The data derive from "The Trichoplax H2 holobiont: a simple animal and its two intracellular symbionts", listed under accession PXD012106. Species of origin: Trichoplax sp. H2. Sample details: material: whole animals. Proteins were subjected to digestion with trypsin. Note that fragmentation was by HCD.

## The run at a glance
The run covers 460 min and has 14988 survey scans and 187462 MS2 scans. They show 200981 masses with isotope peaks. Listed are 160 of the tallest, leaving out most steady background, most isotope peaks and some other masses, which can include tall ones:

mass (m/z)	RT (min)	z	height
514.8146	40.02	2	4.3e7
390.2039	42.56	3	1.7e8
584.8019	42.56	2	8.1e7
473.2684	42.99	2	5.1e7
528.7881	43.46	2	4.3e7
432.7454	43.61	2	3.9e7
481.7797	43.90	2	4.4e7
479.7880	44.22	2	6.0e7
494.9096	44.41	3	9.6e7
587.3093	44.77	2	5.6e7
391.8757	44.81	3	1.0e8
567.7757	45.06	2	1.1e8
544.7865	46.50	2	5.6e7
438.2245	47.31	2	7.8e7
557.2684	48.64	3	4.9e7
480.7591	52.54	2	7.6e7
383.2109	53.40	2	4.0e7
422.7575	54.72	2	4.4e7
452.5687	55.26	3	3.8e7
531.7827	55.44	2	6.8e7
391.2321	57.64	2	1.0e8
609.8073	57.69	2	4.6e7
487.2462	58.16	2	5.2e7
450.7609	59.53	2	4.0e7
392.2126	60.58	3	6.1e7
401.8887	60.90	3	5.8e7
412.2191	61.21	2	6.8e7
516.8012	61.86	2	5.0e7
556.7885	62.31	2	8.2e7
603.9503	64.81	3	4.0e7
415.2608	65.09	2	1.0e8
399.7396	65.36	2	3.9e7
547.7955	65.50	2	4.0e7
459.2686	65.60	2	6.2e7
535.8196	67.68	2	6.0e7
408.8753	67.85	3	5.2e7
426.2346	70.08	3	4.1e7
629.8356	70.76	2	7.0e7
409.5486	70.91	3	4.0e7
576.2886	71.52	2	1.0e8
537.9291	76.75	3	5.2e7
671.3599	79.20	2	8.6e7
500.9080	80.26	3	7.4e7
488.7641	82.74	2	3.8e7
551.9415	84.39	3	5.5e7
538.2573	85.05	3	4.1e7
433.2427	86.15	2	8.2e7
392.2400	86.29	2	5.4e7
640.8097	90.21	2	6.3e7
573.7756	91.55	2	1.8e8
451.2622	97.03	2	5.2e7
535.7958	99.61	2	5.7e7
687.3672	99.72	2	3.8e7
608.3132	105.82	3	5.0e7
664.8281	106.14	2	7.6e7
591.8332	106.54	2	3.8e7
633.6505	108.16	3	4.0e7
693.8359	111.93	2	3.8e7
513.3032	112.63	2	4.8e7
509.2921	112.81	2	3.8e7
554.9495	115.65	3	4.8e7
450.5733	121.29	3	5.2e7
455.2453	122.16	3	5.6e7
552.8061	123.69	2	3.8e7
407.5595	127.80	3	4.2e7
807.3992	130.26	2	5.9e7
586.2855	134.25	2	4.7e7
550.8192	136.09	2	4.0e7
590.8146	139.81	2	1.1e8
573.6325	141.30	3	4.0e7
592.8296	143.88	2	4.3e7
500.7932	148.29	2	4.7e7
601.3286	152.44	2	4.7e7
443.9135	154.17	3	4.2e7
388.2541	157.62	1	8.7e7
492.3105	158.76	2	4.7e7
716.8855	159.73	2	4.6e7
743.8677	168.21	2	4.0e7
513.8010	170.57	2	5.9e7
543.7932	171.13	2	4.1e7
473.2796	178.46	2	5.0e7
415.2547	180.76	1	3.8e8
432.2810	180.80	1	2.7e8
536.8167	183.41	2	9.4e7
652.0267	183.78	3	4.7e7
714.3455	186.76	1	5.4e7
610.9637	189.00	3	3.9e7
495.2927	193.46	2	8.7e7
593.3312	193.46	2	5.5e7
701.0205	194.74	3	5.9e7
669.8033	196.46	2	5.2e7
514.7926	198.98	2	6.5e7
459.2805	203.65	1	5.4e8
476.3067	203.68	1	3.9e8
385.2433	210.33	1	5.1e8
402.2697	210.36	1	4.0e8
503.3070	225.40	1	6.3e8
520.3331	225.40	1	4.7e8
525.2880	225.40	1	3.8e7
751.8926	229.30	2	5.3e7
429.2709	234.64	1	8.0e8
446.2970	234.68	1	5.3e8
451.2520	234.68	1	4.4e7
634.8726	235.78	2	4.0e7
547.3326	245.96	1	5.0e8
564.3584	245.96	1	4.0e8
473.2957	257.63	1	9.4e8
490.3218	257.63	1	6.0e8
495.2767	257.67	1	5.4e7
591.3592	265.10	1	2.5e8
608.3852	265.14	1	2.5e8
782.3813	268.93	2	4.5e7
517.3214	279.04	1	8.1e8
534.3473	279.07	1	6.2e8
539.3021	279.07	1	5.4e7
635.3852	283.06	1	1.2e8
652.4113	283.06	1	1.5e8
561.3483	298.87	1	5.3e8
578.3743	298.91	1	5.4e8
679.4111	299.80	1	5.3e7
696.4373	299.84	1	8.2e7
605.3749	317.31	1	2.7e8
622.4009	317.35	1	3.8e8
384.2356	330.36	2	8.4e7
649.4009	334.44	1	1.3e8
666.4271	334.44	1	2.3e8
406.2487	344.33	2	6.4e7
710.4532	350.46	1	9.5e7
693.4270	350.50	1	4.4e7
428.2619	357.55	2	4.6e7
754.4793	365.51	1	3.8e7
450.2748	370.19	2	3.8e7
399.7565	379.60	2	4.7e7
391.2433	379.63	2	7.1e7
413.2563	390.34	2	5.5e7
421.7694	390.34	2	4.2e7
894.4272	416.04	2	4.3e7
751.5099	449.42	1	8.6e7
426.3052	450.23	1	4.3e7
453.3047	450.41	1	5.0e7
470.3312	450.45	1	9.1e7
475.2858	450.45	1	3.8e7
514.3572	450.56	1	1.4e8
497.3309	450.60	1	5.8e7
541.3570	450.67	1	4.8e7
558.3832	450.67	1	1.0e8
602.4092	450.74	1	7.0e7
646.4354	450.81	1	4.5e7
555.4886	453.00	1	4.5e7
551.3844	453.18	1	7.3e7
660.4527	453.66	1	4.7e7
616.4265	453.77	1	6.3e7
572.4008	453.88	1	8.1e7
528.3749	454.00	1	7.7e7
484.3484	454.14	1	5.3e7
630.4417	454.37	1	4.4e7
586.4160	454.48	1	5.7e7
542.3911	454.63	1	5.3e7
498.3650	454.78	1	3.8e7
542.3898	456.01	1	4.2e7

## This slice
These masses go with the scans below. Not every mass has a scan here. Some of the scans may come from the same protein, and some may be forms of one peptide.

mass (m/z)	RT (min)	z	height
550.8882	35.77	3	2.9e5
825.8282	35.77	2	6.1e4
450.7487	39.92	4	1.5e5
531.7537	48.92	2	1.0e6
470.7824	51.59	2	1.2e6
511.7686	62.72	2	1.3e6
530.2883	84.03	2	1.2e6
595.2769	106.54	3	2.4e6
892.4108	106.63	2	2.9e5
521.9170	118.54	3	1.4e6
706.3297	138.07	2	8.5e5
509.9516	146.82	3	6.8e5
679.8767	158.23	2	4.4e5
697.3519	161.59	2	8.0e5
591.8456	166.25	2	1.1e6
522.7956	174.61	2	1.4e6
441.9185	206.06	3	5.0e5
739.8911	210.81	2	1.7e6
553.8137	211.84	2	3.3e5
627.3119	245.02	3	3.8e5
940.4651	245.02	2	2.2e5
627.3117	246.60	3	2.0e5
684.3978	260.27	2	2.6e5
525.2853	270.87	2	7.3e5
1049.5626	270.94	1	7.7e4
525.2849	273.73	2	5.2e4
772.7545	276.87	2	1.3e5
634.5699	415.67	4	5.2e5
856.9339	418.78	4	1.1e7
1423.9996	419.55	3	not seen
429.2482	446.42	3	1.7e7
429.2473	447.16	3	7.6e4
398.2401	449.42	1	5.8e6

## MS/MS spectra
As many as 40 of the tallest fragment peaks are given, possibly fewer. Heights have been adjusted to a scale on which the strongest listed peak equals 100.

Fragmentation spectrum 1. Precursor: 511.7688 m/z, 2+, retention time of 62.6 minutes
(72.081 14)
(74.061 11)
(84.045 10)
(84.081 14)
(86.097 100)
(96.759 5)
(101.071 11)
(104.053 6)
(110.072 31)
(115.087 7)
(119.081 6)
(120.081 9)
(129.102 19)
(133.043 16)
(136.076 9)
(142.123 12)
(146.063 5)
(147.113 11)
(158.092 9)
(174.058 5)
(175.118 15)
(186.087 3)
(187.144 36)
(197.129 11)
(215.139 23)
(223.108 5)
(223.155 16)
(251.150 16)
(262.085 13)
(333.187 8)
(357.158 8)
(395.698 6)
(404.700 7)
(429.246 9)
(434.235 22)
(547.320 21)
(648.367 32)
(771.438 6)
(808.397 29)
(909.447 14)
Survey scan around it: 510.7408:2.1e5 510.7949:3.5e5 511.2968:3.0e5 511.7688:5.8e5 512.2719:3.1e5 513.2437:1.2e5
What it could be:
1) ITC[Carbamidomethyl]TITGTR (prob. 99%)
Matched peaks: T immonium = 74.061; L/I immonium = 86.097; C(cam) immonium = 133.043; y1-17 = 158.092; y1 = 175.118; a2 = 187.144; b2-18 = 197.129; b2 = 215.139; internal-TC[Carbamidomethyl] = 262.085; y3 = 333.187; b3-18 = 357.158; y7-18^2 = 395.698; y7^2 = 404.700; y4 = 434.235; y5 = 547.320; y6 = 648.367; y7 = 808.397; y8 = 909.447

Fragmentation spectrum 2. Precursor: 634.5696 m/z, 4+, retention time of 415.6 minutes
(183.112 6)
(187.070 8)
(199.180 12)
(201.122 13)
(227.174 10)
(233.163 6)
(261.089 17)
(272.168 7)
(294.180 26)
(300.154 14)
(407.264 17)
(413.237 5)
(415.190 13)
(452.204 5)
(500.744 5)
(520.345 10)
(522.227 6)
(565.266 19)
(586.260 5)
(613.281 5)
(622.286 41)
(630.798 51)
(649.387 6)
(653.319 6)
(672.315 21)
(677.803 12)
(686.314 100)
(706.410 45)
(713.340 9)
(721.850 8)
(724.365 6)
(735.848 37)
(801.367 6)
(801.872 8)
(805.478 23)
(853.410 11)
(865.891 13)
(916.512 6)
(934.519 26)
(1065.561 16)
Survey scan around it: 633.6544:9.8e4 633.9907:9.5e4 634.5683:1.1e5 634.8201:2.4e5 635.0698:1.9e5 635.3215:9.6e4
What it could be:
1) SITERHEFENQVMEVGEILFK (prob. 99%)
Matched peaks: b2-18 = 183.112; internal-GE = 187.070; internal-IL-28 = 199.180; b2 = 201.122; internal-IL = 227.174; internal-ME = 261.089; y2 = 294.180; internal-GEI = 300.154; y3 = 407.264; internal-GEIL = 413.237; b10^3 = 415.190; b8^2 = 500.744; y4 = 520.345; b9^2 = 565.266; b10-18^2 = 613.281; b10^2 = 622.286; y5 = 649.387; b11-17^2 = 677.803; b11^2 = 686.314; y6 = 706.410; b6 = 724.365; b12^2 = 735.848; b13^2 = 801.367; b13^2 iso1 = 801.872; y7 = 805.478; b7 = 853.410; b14^2 = 865.891; y8-18 = 916.512; y8 = 934.519; y9 = 1065.561

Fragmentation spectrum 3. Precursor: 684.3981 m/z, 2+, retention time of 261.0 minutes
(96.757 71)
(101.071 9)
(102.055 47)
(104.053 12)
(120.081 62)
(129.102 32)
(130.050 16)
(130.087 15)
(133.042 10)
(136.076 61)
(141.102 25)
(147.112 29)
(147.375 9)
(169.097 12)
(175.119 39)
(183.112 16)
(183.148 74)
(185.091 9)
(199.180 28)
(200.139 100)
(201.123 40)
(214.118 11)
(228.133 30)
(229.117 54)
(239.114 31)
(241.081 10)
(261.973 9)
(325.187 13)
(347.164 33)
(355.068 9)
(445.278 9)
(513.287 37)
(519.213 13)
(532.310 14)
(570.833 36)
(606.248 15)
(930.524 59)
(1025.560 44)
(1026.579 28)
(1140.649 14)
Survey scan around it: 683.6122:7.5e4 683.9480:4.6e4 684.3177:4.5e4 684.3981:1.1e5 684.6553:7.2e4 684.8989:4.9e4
What it could be:
1) NLPIGDIISIQGK (prob. 99%)
Matched peaks: Q immonium = 101.071; y1-18 = 129.102; y1-17 = 130.087; y1 = 147.112; a2 = 200.139; b2 = 228.133; b3 = 325.187; y4 = 445.278; y5 = 532.310; y11^2 = 570.833; y9 = 930.524; y10-17 = 1026.579; y11 = 1140.649

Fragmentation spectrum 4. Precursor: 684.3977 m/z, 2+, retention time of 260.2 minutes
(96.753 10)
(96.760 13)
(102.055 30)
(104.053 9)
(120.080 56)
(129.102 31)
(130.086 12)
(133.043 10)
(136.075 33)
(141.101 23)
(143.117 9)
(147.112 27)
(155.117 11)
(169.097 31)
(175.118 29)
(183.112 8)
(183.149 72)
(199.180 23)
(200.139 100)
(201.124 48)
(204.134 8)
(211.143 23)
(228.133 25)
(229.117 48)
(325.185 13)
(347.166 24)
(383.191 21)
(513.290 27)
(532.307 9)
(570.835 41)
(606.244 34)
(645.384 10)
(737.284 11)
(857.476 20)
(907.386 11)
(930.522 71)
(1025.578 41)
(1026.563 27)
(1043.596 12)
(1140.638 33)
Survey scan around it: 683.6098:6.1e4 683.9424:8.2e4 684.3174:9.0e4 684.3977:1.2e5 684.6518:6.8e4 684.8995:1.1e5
The same precursor as scan 3. Recurring here: scan 3's b2, b3, y1, y5, y9 and y11^2.
What it could be:
1) NLPIGDIISIQGK (prob. 99%)
Matched peaks: y1-18 = 129.102; y1-17 = 130.086; y1 = 147.112; a2 = 200.139; y2 = 204.134; b2 = 228.133; b3 = 325.185; internal-PIGD = 383.191; y5 = 532.307; y11^2 = 570.835; y6 = 645.384; y9 = 930.522; y10 = 1043.596

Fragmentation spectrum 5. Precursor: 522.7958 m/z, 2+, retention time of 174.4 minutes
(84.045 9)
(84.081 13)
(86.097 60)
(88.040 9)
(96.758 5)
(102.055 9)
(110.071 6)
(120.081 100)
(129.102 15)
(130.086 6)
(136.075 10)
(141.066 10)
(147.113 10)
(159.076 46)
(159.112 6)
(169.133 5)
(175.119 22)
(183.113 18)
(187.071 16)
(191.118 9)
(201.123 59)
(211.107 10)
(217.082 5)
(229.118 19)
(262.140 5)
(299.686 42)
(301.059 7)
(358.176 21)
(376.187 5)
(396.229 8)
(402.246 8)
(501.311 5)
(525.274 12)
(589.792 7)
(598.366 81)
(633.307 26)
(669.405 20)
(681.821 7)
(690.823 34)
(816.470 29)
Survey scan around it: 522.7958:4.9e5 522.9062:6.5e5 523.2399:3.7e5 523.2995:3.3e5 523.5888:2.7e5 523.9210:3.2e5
What it could be:
1) EVFAPVNLR (prob. 99%)
Matched peaks: E-18 immonium = 84.045; L/I immonium = 86.097; a1 = 102.055; F immonium = 120.081; y1 = 175.119; a2 = 201.123; b2-18 = 211.107; b2 = 229.118; y5^2 = 299.686; b3-18 = 358.176; b3 = 376.187; y3 = 402.246; y4 = 501.311; y5 = 598.366; y6 = 669.405; y7 = 816.470

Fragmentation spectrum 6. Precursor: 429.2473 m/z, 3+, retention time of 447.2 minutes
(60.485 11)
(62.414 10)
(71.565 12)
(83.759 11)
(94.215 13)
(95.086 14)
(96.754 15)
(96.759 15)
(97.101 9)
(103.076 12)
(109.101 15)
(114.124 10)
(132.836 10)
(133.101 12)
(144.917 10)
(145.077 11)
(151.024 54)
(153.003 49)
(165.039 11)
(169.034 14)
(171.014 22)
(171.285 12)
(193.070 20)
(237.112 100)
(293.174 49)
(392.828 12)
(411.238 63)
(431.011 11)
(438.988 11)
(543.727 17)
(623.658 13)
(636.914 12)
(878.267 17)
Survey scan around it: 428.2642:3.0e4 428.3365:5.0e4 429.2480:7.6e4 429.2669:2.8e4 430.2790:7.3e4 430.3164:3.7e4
What it could be:
1) QC[Carbamidomethyl]AISILKPAGK (prob. 60%)
2) something else (prob. 40%)
Matched peaks: no ion series assigned

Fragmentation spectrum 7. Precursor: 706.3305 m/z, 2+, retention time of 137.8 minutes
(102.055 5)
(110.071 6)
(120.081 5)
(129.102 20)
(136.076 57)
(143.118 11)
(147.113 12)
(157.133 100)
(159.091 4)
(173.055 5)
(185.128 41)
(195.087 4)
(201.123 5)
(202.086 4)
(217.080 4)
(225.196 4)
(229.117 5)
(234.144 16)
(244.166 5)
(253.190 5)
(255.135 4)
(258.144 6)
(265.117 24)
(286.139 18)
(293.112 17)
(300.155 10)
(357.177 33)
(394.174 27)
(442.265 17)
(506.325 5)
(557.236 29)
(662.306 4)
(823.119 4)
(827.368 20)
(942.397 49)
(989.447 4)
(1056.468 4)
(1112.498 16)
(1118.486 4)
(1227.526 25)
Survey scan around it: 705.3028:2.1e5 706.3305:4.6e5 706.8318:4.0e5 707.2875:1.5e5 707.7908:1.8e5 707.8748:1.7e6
What it could be:
1) ALDGIDGNVYC[Carbamidomethyl]SK (prob. 99%)
Matched peaks: y1-18 = 129.102; Y immonium = 136.076; y1 = 147.113; a2 = 157.133; internal-DG = 173.055; b2 = 185.128; internal-LD-28 = 201.123; internal-LD = 229.117; y2 = 234.144; internal-LDG = 286.139; b3 = 300.155; b4 = 357.177; y3 = 394.174; y4 = 557.236; y7 = 827.368; y8 = 942.397; y10 = 1112.498; y11 = 1227.526

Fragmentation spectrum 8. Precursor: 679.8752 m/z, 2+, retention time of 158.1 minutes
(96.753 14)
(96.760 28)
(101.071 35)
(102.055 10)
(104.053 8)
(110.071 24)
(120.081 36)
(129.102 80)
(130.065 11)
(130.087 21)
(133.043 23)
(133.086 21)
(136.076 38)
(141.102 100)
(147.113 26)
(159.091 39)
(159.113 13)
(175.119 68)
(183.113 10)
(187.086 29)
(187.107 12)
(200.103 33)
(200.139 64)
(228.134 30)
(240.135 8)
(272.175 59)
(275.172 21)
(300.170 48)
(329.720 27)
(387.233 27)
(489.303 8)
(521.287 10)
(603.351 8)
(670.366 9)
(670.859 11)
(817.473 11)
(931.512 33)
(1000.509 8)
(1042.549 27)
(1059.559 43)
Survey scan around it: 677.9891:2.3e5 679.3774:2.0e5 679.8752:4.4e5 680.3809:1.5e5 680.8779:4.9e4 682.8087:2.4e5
What it could be:
1) LWQNTLNTIQK (prob. 99%)
Matched peaks: Q immonium = 101.071; y1-18 = 129.102; y1-17 = 130.087; y1 = 147.113; W immonium = 159.091; a2 = 272.175; y2 = 275.172; b2 = 300.170; y4 = 489.303; y9-18^2 = 521.287; y5 = 603.351; precursor-18^2 = 670.859; y7 = 817.473; y8 = 931.512; y9-17 = 1042.549; y9 = 1059.559

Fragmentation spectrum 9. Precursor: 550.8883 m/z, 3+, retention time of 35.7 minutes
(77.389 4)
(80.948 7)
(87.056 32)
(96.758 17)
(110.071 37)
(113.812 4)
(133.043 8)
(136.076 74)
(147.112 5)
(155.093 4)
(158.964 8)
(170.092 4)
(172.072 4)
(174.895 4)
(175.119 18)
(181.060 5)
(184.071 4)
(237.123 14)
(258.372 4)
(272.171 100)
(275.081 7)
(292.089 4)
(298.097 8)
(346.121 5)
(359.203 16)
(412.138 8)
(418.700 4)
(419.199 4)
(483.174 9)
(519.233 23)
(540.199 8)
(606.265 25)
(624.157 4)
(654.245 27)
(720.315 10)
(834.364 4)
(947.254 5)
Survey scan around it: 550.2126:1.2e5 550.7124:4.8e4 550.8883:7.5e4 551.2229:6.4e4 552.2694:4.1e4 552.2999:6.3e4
What it could be:
1) HC[Carbamidomethyl]NAGNYNNSC[Carbamidomethyl]SPR (prob. 99%)
Matched peaks: N immonium = 87.056; H immonium = 110.071; C(cam) immonium = 133.043; Y immonium = 136.076; internal-GN = 172.072; y1 = 175.119; y2 = 272.171; internal-C[Carbamidomethyl]N = 275.081; b2 = 298.097; y3 = 359.203; b3 = 412.138; b4 = 483.174; y4 = 519.233; b5 = 540.199; y5 = 606.265; b6 = 654.245; y6 = 720.315

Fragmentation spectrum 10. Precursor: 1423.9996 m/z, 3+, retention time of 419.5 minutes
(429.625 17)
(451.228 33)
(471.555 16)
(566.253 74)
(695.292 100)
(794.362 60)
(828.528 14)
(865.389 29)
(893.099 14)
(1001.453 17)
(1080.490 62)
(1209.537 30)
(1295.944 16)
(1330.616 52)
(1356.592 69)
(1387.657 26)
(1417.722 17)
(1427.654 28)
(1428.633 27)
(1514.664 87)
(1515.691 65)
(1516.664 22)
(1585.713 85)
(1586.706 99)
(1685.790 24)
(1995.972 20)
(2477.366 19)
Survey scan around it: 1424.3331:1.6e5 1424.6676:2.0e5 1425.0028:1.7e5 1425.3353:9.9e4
What it could be:
1) VKDAIDQAC[Carbamidomethyl]SELGPVDALINC[Carbamidomethyl]AGTSVASAFENTAVEDFER (prob. 90%)
Matched peaks: y3 = 451.228; y4 = 566.253; y5 = 695.292; y6 = 794.362; y7 = 865.389; b9 = 1001.453; y9 = 1080.490; y10 = 1209.537; b12 = 1330.616; y11 = 1356.592; b13 = 1387.657; y12 = 1427.654; y13 = 1514.664; y14 = 1585.713; y14 iso1 = 1586.706; b19 = 1995.972

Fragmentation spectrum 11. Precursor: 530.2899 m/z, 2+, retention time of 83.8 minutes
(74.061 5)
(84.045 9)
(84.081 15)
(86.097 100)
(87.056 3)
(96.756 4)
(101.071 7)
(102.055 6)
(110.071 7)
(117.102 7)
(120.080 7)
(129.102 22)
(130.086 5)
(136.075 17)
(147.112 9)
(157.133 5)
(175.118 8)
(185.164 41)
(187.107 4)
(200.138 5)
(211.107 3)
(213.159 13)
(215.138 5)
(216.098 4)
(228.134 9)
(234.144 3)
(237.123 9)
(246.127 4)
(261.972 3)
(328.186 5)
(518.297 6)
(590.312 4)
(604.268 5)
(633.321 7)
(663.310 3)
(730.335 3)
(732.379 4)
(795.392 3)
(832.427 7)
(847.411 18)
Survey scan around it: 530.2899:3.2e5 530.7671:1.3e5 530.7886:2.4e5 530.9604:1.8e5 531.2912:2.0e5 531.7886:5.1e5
What it could be:
1) IVDVDGTNVK (prob. 99%)
Matched peaks: T immonium = 74.061; K-17 immonium = 84.081; L/I immonium = 86.097; N immonium = 87.056; y1-18 = 129.102; y1-17 = 130.086; y1 = 147.112; a2 = 185.164; b2 = 213.159; internal-TN = 216.098; b3 = 328.186; y5 = 518.297; y6 = 633.321; y7 = 732.379; y8 = 847.411

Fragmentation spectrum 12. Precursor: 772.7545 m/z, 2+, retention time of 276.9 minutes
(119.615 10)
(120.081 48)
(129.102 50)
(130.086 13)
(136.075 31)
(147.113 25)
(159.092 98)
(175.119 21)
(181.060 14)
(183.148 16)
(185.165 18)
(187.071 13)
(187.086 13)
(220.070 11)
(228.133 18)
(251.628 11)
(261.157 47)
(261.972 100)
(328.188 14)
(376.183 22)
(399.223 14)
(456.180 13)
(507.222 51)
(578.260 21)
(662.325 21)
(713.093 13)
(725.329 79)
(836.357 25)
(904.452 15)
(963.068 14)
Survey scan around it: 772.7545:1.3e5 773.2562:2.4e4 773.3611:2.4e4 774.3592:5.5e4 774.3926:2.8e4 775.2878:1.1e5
What it could be: unknown

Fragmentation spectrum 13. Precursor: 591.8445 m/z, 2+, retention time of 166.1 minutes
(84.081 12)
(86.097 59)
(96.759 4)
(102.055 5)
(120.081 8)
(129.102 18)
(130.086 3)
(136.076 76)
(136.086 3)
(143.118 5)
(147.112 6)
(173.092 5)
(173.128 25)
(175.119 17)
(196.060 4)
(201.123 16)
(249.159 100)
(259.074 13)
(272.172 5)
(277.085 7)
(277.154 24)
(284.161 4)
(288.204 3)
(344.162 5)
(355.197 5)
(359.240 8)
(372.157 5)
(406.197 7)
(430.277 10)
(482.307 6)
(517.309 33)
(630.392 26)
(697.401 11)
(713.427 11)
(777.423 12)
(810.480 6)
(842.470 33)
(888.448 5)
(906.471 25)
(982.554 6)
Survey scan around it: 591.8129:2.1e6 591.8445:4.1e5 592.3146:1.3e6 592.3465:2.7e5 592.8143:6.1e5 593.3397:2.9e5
What it could be:
1) SLTAINTPIPR (prob. 99%)
Matched peaks: L/I immonium = 86.097; a2 = 173.128; y1 = 175.119; b2 = 201.123; y2 = 272.172; b3-18 = 284.161; b4-18 = 355.197; y4 = 482.307; y6 = 697.401; y7 = 810.480; y9 = 982.554
Another precursor seems to contribute: YIEM[Oxidation]ISAAIR/2 at m/z 591.81, with b2 = 277.154; y2 = 288.204; y3 = 359.240; b3 = 406.197; y4 = 430.277; y5 = 517.309; y6 = 630.392; y7 = 777.423; y8 = 906.471

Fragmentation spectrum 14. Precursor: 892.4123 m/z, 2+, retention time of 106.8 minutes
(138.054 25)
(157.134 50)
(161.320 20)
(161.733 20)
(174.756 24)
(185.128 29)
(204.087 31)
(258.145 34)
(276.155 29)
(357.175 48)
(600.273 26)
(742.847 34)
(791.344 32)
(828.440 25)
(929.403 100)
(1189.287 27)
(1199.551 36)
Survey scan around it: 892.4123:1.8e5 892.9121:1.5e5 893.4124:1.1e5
Compared with scan 7, this peptide measures about 372.16 Da heavier. The peaks in common include scan 7's b2 and b4. Moved by the same mass: that scan's y4 to 929.403 (y7 here), y7 to 1199.551 (y10 here).
What it could be:
1) ALDGIDGNVYC[Carbamidomethyl]SKDEK (prob. 90%)
Matched peaks: a2 = 157.134; b2 = 185.128; y2-18 = 258.145; y2 = 276.155; b4 = 357.175; y10^2 = 600.273; y13^2 = 742.847; y14-18^2 = 791.344; y7 = 929.403; y10 = 1199.551

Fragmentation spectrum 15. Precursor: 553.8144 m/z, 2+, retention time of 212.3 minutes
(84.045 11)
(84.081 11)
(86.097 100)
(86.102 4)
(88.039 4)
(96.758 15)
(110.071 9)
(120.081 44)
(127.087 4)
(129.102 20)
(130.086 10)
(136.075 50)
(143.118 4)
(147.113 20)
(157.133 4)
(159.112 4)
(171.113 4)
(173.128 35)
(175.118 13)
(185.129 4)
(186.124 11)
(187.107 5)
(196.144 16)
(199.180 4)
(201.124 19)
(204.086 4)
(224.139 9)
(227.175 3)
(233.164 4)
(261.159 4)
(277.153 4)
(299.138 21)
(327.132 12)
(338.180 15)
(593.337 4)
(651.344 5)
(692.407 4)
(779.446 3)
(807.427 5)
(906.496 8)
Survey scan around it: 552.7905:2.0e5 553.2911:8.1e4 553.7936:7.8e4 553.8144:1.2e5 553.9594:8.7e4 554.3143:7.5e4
What it could be:
1) SIVDVTFVAR (prob. 99%)
Matched peaks: L/I immonium = 86.097; D immonium = 88.039; F immonium = 120.081; internal-VA-28 = 143.118; internal-VA = 171.113; a2 = 173.128; y1 = 175.118; b2 = 201.124; y5 = 593.337; y6 = 692.407; y7 = 807.427; y8 = 906.496

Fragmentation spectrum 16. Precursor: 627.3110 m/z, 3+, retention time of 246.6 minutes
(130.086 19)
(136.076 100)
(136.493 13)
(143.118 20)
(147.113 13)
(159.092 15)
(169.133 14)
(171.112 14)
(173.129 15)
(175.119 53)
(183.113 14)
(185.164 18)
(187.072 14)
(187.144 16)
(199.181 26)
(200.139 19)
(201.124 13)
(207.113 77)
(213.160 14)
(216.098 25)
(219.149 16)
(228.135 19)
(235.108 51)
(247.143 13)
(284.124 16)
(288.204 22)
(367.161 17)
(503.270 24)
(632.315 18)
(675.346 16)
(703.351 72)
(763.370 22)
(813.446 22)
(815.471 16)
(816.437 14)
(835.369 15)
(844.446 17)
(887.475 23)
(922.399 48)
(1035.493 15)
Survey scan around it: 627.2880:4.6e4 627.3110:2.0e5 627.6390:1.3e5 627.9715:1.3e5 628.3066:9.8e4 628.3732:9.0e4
What it could be:
1) AYIPDATLLSC[Carbamidomethyl]DSANIR (prob. 90%)
Matched peaks: Y immonium = 136.076; internal-LS-28 = 173.129; y1 = 175.119; internal-LS-18 = 183.113; internal-DA = 187.072; internal-NI-28 = 200.139; internal-LS = 201.124; a2 = 207.113; internal-NI = 228.135; b2 = 235.108; internal-PDA = 284.124; y2 = 288.204; y6 = 675.346; y7 = 835.369; y8 = 922.399; y9 = 1035.493

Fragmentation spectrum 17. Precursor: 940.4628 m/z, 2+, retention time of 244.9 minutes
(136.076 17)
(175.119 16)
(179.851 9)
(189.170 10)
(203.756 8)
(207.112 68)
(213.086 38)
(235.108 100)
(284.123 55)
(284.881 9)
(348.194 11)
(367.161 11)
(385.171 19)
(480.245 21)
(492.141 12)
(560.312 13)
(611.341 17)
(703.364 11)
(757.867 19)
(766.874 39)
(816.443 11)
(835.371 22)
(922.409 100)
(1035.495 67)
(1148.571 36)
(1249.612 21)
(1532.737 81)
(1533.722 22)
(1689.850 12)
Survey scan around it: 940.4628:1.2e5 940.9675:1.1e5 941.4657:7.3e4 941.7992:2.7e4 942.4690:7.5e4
Same neutral mass as scan 16, at another charge, but 2 min earlier. Recurring here: scan 16's b2, y1, y7, y8 and y9.
What it could be:
1) AYIPDATLLSC[Carbamidomethyl]DSANIR (prob. 99%)
Matched peaks: Y immonium = 136.076; y1 = 175.119; a2 = 207.112; internal-PD = 213.086; b2 = 235.108; internal-PDA = 284.123; b3 = 348.194; internal-PDAT = 385.171; y5 = 560.312; internal-PDATLL = 611.341; y14-18^2 = 757.867; y14^2 = 766.874; y7 = 835.371; y8 = 922.409; y9 = 1035.495; y10 = 1148.571; y11 = 1249.612; y14 = 1532.737

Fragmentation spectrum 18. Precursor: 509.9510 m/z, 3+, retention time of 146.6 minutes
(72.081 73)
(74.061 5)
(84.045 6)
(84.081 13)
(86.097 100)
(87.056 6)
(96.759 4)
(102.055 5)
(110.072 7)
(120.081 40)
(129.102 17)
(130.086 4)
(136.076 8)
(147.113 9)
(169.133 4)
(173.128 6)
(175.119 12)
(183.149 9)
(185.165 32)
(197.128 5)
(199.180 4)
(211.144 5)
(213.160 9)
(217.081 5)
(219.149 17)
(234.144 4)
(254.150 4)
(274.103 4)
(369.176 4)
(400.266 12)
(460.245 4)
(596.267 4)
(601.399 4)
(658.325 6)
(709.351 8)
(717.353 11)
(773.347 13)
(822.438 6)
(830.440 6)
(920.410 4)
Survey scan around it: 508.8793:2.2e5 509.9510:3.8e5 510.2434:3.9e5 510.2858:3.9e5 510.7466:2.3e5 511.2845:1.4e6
What it could be:
1) IVVDGTLISDDPKR (prob. 90%)
Matched peaks: V immonium = 72.081; T immonium = 74.061; K-17 immonium = 84.081; L/I immonium = 86.097; y1 = 175.119; a2 = 185.165; b2 = 213.160; internal-DGT = 274.103; y3 = 400.266; y6 = 717.353; y7 = 830.440

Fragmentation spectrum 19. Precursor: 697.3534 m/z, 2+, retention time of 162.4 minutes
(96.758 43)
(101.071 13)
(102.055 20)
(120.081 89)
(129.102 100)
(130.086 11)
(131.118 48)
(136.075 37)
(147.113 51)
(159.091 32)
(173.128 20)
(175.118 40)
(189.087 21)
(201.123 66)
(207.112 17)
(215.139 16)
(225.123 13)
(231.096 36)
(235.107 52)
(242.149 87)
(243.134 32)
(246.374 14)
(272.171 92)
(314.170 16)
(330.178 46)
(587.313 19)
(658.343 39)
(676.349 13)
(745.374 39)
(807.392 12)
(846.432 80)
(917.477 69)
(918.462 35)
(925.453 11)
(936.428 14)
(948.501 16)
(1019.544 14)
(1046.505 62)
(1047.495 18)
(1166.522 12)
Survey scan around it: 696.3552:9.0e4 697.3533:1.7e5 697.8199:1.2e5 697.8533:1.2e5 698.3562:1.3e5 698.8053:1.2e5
What it could be:
1) FSIEATSASVEPR (prob. 99%)
Matched peaks: E immonium = 102.055; F immonium = 120.081; internal-SI-28 = 173.128; y1 = 175.118; internal-TS = 189.087; internal-SI = 201.123; a2 = 207.112; internal-IE-28 = 215.139; internal-IE-18 = 225.123; b2 = 235.107; internal-IE = 243.134; y2 = 272.171; internal-IEA = 314.170; b3-18 = 330.178; y5 = 587.313; y6 = 658.343; y7 = 745.374; b8 = 807.392; y8 = 846.432; y9 = 917.477; y10 = 1046.505

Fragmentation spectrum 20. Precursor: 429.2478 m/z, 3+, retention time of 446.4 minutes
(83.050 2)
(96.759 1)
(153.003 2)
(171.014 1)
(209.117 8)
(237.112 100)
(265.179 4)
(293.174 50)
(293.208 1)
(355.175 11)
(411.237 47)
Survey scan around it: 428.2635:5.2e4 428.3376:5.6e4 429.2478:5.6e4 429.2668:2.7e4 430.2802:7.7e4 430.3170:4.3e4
What it could be:
1) QC[Carbamidomethyl]AISILKPAGK (prob. 60%)
2) something else (prob. 40%)
Matched peaks: no ion series assigned

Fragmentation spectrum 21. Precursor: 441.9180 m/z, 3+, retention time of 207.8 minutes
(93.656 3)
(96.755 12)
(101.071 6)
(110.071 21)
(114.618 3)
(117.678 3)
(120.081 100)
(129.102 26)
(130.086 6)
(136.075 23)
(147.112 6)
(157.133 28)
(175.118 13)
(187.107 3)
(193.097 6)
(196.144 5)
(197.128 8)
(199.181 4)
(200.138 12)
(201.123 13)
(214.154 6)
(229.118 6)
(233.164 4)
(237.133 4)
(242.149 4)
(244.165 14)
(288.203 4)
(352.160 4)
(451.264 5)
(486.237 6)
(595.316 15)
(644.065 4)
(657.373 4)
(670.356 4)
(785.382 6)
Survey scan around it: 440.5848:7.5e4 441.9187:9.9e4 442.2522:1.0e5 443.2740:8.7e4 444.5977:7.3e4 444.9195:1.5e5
What it could be: unknown

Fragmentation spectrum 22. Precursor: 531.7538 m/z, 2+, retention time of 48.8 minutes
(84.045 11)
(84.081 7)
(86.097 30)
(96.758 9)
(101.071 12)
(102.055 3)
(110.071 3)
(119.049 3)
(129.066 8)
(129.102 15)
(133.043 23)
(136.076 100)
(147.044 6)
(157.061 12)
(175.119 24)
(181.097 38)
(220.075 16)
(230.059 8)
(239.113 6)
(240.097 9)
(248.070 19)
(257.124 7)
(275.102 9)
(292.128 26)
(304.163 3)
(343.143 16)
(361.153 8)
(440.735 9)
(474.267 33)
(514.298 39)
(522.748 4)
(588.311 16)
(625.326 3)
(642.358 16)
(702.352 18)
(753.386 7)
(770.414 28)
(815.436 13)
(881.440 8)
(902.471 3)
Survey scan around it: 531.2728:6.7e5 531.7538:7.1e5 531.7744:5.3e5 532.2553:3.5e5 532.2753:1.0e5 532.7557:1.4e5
What it could be:
1) C[Carbamidomethyl]SLNNPTTR (prob. 99%)
Matched peaks: L/I immonium = 86.097; a1 = 133.043; y1 = 175.119; a2 = 220.075; b2-18 = 230.059; b2 = 248.070; b3-18 = 343.143; b3 = 361.153; y4 = 474.267; precursor-18^2 = 522.748; y5 = 588.311; y6 = 702.352; y7 = 815.436; y8 = 902.471

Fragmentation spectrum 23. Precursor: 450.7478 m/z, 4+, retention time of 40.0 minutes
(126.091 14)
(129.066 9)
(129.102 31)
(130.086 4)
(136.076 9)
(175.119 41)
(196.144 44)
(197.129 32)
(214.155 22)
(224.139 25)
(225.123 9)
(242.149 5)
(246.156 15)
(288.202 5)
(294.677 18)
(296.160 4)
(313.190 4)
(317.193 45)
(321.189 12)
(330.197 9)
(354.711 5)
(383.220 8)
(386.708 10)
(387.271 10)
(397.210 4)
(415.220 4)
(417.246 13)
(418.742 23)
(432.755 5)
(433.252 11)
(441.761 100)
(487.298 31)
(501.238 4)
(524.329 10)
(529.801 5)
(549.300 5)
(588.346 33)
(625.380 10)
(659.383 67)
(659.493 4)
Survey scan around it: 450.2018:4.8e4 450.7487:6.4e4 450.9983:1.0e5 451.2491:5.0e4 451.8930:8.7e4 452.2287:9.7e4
What it could be: not identified

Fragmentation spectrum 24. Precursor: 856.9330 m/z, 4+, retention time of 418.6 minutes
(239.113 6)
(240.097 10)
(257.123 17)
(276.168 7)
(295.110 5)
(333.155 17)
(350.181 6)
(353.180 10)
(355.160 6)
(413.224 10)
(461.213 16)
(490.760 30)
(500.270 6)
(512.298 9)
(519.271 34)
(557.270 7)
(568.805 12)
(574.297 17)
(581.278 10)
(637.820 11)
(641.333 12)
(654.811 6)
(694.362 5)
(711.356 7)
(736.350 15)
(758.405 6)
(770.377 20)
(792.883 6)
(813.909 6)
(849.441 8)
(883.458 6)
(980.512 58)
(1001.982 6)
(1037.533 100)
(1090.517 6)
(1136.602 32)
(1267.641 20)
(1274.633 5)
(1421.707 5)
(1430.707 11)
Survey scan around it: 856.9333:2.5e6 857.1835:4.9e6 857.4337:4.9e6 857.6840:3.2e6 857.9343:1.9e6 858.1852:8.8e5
What it could be: no confident match

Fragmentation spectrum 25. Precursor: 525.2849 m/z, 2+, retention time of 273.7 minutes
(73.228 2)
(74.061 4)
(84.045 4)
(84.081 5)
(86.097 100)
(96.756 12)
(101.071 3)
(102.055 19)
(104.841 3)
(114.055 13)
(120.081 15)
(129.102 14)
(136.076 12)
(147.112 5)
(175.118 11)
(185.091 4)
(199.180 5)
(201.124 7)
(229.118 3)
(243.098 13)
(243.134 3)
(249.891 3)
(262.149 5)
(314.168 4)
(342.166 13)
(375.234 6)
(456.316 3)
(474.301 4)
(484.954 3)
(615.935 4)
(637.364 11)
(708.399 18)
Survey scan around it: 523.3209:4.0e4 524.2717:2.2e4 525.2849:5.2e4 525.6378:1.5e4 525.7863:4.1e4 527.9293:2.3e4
What it could be:
1) [Acetyl]-AEVAYVLSR (prob. 99%)
Matched peaks: E-18 immonium = 84.045; L/I immonium = 86.097; E immonium = 102.055; b1 = 114.055; Y immonium = 136.076; y1 = 175.118; internal-LS = 201.124; internal-EV = 229.118; b2 = 243.098; y2 = 262.149; a3 = 314.168; b3 = 342.166; y3 = 375.234; y4 = 474.301; y5 = 637.364; y6 = 708.399

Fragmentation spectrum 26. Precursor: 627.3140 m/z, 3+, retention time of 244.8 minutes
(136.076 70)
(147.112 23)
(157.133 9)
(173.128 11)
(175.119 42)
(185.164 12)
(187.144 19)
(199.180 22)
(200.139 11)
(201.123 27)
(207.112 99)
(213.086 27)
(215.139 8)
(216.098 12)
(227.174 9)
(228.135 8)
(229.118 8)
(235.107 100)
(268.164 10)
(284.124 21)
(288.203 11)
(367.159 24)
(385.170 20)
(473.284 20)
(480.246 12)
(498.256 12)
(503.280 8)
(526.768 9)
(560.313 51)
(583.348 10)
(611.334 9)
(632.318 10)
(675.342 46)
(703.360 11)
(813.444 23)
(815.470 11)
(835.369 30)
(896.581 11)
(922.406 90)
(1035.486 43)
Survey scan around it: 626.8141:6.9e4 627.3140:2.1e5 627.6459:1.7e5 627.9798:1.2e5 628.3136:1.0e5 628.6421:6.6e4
Same precursor as scan 16, but 2 min earlier. Shared peaks include that scan's b2, y1, y2, y6, y7, y8 and y9.
What it could be:
1) AYIPDATLLSC[Carbamidomethyl]DSANIR (prob. 99%)
Matched peaks: Y immonium = 136.076; internal-LS-28 = 173.128; y1 = 175.119; internal-TL-28 = 187.144; internal-LL-28 = 199.180; internal-NI-28 = 200.139; internal-LS = 201.123; a2 = 207.112; internal-PD = 213.086; internal-TL = 215.139; internal-LL = 227.174; internal-NI = 228.135; b2 = 235.107; internal-PDA = 284.124; y2 = 288.203; internal-PDAT = 385.170; y4 = 473.284; internal-PDATL = 498.256; y5 = 560.313; y6 = 675.342; y7 = 835.369; y8 = 922.406; y9 = 1035.486

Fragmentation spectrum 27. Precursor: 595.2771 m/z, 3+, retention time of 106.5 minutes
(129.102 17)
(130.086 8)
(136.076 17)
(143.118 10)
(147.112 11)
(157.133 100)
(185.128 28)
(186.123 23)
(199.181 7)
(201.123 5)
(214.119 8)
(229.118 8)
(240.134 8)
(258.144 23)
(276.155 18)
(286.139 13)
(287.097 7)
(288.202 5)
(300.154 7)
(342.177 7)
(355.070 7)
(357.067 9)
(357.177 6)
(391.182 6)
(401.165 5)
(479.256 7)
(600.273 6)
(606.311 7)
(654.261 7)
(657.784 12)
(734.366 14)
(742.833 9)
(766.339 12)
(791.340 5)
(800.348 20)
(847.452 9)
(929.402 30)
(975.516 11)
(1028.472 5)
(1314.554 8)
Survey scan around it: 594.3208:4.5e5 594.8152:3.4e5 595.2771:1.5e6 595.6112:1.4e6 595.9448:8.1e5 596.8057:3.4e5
The same neutral mass as scan 14, in a different charge state and at about the same time. The peaks in common include scan 14's b2, b4, y2, y7, y10^2 and y13^2.
What it could be:
1) ALDGIDGNVYC[Carbamidomethyl]SKDEK (prob. 99%)
Matched peaks: y1-18 = 129.102; y1-17 = 130.086; Y immonium = 136.076; y1 = 147.112; a2 = 157.133; b2 = 185.128; internal-NV-28 = 186.123; internal-LD-28 = 201.123; internal-NV = 214.119; internal-LD = 229.118; y2-18 = 258.144; y2 = 276.155; internal-LDG = 286.139; internal-DGN = 287.097; b3 = 300.154; b4 = 357.177; y3 = 391.182; internal-DGID = 401.165; y10^2 = 600.273; y5 = 606.311; y11^2 = 657.784; y13^2 = 742.833; y6 = 766.339; y14-18^2 = 791.340; y14^2 = 800.348; y7 = 929.402; y8 = 1028.472; y11 = 1314.554

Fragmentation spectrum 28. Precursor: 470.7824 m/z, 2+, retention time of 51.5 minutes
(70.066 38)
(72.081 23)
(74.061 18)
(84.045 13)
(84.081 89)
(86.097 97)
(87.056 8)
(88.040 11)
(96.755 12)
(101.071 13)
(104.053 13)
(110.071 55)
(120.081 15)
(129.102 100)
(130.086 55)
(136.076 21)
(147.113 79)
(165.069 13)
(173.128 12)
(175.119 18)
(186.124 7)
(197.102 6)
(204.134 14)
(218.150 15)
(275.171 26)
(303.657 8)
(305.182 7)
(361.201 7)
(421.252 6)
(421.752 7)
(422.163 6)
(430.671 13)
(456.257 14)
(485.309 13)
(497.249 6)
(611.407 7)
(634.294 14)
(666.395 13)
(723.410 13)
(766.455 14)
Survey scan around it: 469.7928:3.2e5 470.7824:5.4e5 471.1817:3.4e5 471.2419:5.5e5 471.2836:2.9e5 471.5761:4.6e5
What it could be:
1) GRLEPIGAK (prob. 99%)
Matched peaks: P immonium = 70.066; E-18 immonium = 84.045; K-17 immonium = 84.081; L/I immonium = 86.097; y1-18 = 129.102; y1-17 = 130.086; y1 = 147.113; b2-17 = 197.102; y2 = 218.150; y3 = 275.171; b4 = 456.257; y5 = 485.309; b6 = 666.395; b7 = 723.410

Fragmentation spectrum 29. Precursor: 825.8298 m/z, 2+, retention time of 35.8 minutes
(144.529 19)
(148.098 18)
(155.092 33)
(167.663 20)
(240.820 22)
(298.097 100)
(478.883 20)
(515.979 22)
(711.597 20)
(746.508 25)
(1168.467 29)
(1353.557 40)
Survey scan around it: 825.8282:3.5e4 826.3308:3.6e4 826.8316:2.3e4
What it could be:
1) HC[Carbamidomethyl]NAGNYNNSC[Carbamidomethyl]SPR (prob. 60%)
2) something else (prob. 40%)
Matched peaks: b2 = 298.097; y10 = 1168.467; y12 = 1353.557

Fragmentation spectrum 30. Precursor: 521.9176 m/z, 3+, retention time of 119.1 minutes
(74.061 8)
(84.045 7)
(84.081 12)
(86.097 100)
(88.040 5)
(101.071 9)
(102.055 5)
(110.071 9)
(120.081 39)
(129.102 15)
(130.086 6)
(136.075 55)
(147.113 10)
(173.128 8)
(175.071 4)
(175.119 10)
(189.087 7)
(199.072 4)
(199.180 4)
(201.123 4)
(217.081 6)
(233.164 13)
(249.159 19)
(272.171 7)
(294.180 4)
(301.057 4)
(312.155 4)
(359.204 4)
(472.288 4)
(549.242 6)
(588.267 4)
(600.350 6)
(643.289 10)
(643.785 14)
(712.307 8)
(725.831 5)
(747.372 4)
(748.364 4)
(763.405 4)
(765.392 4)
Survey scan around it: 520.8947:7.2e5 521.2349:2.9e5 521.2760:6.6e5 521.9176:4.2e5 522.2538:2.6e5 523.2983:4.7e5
What it could be:
1) IFQC[Carbamidomethyl]DHYQLSPR (prob. 99%)
Matched peaks: Q-17 immonium = 84.045; L/I immonium = 86.097; D immonium = 88.040; Q immonium = 101.071; H immonium = 110.071; F immonium = 120.081; Y immonium = 136.075; internal-LS-28 = 173.128; y1 = 175.119; internal-LS = 201.123; a2 = 233.164; y2 = 272.171; y3 = 359.204; y4 = 472.288; y9^2 = 588.267; y5 = 600.350; y10-18^2 = 643.289; y10-17^2 = 643.785; y11^2 = 725.831; y6 = 763.405

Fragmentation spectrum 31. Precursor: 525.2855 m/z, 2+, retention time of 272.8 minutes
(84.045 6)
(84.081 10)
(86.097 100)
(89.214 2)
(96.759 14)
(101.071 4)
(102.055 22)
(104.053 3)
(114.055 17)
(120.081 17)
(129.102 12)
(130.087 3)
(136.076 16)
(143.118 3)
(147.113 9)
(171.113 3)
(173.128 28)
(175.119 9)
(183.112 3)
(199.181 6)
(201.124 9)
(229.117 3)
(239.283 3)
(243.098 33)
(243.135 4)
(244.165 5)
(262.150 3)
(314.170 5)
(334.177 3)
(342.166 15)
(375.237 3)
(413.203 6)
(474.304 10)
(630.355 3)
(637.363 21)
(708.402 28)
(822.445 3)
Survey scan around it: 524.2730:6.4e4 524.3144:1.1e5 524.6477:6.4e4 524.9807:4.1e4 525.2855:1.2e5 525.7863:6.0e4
The same precursor as scan 25. Recurring here: scan 25's b2, b3, y1, y2, y3, y4, y5 and y6.
What it could be:
1) [Acetyl]-AEVAYVLSR (prob. 99%)
Matched peaks: E-18 immonium = 84.045; L/I immonium = 86.097; E immonium = 102.055; b1 = 114.055; Y immonium = 136.076; internal-VA-28 = 143.118; internal-VA = 171.113; internal-LS-28 = 173.128; y1 = 175.119; internal-LS-18 = 183.112; internal-LS = 201.124; internal-EV = 229.117; b2 = 243.098; y2 = 262.150; a3 = 314.170; internal-VAY = 334.177; b3 = 342.166; y3 = 375.237; b4 = 413.203; y4 = 474.304; y5 = 637.363; y6 = 708.402

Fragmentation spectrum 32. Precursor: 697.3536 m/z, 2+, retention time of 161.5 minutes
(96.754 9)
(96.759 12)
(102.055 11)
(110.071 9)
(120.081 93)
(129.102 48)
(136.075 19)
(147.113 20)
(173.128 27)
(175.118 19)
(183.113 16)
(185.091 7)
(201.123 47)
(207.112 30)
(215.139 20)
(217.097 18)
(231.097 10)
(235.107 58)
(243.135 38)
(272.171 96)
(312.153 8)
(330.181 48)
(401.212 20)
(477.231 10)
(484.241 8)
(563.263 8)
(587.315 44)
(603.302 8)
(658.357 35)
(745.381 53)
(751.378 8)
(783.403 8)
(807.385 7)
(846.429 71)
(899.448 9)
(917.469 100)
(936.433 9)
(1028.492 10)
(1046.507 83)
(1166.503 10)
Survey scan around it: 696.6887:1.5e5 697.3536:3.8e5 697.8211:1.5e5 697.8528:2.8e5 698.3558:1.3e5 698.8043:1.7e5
The same precursor as scan 19. Shared peaks include scan 19's y1, y2, y5, y6, y7, y8, y9 and y10.
What it could be:
1) FSIEATSASVEPR (prob. 99%)
Matched peaks: E immonium = 102.055; F immonium = 120.081; internal-SI-28 = 173.128; y1 = 175.118; internal-SI-18 = 183.113; internal-SI = 201.123; a2 = 207.112; internal-IE-28 = 215.139; b2-18 = 217.097; b2 = 235.107; internal-IE = 243.135; y2 = 272.171; b3-18 = 330.181; y3 = 401.212; b4 = 477.231; y5 = 587.315; y6 = 658.357; y7 = 745.381; b8 = 807.385; y8 = 846.429; y9-18 = 899.448; y9 = 917.469; y10-18 = 1028.492; y10 = 1046.507

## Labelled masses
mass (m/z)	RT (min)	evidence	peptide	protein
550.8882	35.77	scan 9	HC[Carbamidomethyl]NAGNYNNSC[Carbamidomethyl]SPR	HotDog ACOT-type domain-containing protein (B3S1I7)
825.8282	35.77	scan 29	HC[Carbamidomethyl]NAGNYNNSC[Carbamidomethyl]SPR (uncertain)	HotDog ACOT-type domain-containing protein (B3S1I7), if the peptide is right
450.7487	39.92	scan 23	unknown	-
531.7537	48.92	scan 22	C[Carbamidomethyl]SLNNPTTR	Integrin alpha-2 domain-containing protein (B3RTB9)
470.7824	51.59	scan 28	GRLEPIGAK	Integrin alpha-2 domain-containing protein (B3RTB9)
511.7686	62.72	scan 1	ITC[Carbamidomethyl]TITGTR	Integrin alpha-2 domain-containing protein (B3RTB9)
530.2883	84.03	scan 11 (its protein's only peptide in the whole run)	IVDVDGTNVK	small monomeric GTPase (B3RML2) (rests on one peptide)
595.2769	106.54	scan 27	ALDGIDGNVYC[Carbamidomethyl]SKDEK	thiopurine S-methyltransferase (B3S8Z9)
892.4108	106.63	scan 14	ALDGIDGNVYC[Carbamidomethyl]SKDEK	thiopurine S-methyltransferase (B3S8Z9)
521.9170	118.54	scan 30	IFQC[Carbamidomethyl]DHYQLSPR	thiopurine S-methyltransferase (B3S8Z9)
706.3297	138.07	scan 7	ALDGIDGNVYC[Carbamidomethyl]SK	thiopurine S-methyltransferase (B3S8Z9)
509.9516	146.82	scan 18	IVVDGTLISDDPKR	Carboxylic ester hydrolase (B3SA36)
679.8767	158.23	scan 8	LWQNTLNTIQK	Integrin alpha-2 domain-containing protein (B3RTB9)
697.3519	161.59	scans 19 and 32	FSIEATSASVEPR	Integrin alpha-2 domain-containing protein (B3RTB9)
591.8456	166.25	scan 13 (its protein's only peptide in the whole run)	SLTAINTPIPR	Enoyl reductase (ER) domain-containing protein (B3RSK2) (rests on one peptide)
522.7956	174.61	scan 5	EVFAPVNLR	Integrin alpha-2 domain-containing protein (B3RTB9)
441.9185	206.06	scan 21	unknown	-
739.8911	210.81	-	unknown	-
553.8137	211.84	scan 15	SIVDVTFVAR	Integrin alpha-2 domain-containing protein (B3RTB9)
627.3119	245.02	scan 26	AYIPDATLLSC[Carbamidomethyl]DSANIR	Integrin alpha-2 domain-containing protein (B3RTB9)
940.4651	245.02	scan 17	AYIPDATLLSC[Carbamidomethyl]DSANIR	Integrin alpha-2 domain-containing protein (B3RTB9)
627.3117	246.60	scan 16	AYIPDATLLSC[Carbamidomethyl]DSANIR	Integrin alpha-2 domain-containing protein (B3RTB9)
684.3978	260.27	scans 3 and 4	NLPIGDIISIQGK	Carboxylic ester hydrolase (B3SA36)
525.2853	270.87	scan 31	[Acetyl]-AEVAYVLSR	HotDog ACOT-type domain-containing protein (B3S1I7)
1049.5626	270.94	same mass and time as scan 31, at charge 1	[Acetyl]-AEVAYVLSR	HotDog ACOT-type domain-containing protein (B3S1I7)
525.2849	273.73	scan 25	[Acetyl]-AEVAYVLSR	HotDog ACOT-type domain-containing protein (B3S1I7)
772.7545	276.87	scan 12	unknown	-
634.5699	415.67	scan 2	SITERHEFENQVMEVGEILFK	thiopurine S-methyltransferase (B3S8Z9)
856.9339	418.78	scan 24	unknown	-
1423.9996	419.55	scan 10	VKDAIDQAC[Carbamidomethyl]SELGPVDALINC[Carbamidomethyl]AGTSVASAFENTAVEDFER	3-dehydrosphinganine reductase (B3RJ30)
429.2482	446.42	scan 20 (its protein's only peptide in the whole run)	QC[Carbamidomethyl]AISILKPAGK (uncertain)	Sister chromatid cohesion protein DCC1 (B3S1B1), if the peptide is right (rests on one peptide)
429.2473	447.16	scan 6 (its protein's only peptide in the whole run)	QC[Carbamidomethyl]AISILKPAGK (uncertain)	Sister chromatid cohesion protein DCC1 (B3S1B1), if the peptide is right (rests on one peptide)
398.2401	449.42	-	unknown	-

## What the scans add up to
- Scans 1, 5, 8, 15, 16, 17, 19, 22, 26, 28 and 32: 8 peptides of Integrin alpha-2 domain-containing protein (TRIADDRAFT_54908, B3RTB9, Trichoplax adhaerens). These scans cover residues 127-139, 548-556, 659-667, 839-855, 859-888 and 898-906 of its 1005 residues.
- Scans 2, 7, 14, 27 and 30: 4 peptides of thiopurine S-methyltransferase (TRIADDRAFT_60802, B3S8Z9, Trichoplax adhaerens). These scans cover residues 103-118, 123-134 and 216-236 of its 240 residues.
- Scans 3, 4 and 18: 2 peptides of Carboxylic ester hydrolase (TRIADDRAFT_61121, B3SA36, Trichoplax adhaerens). These scans cover residues 297-309 and 322-335 of its 629 residues.
- Scans 9, 25 and 31: 2 peptides of HotDog ACOT-type domain-containing protein (TRIADDRAFT_58304, B3S1I7, Trichoplax adhaerens). These scans cover residues 2-10 and 43-56 of its 349 residues. Scan 29 may belong here too.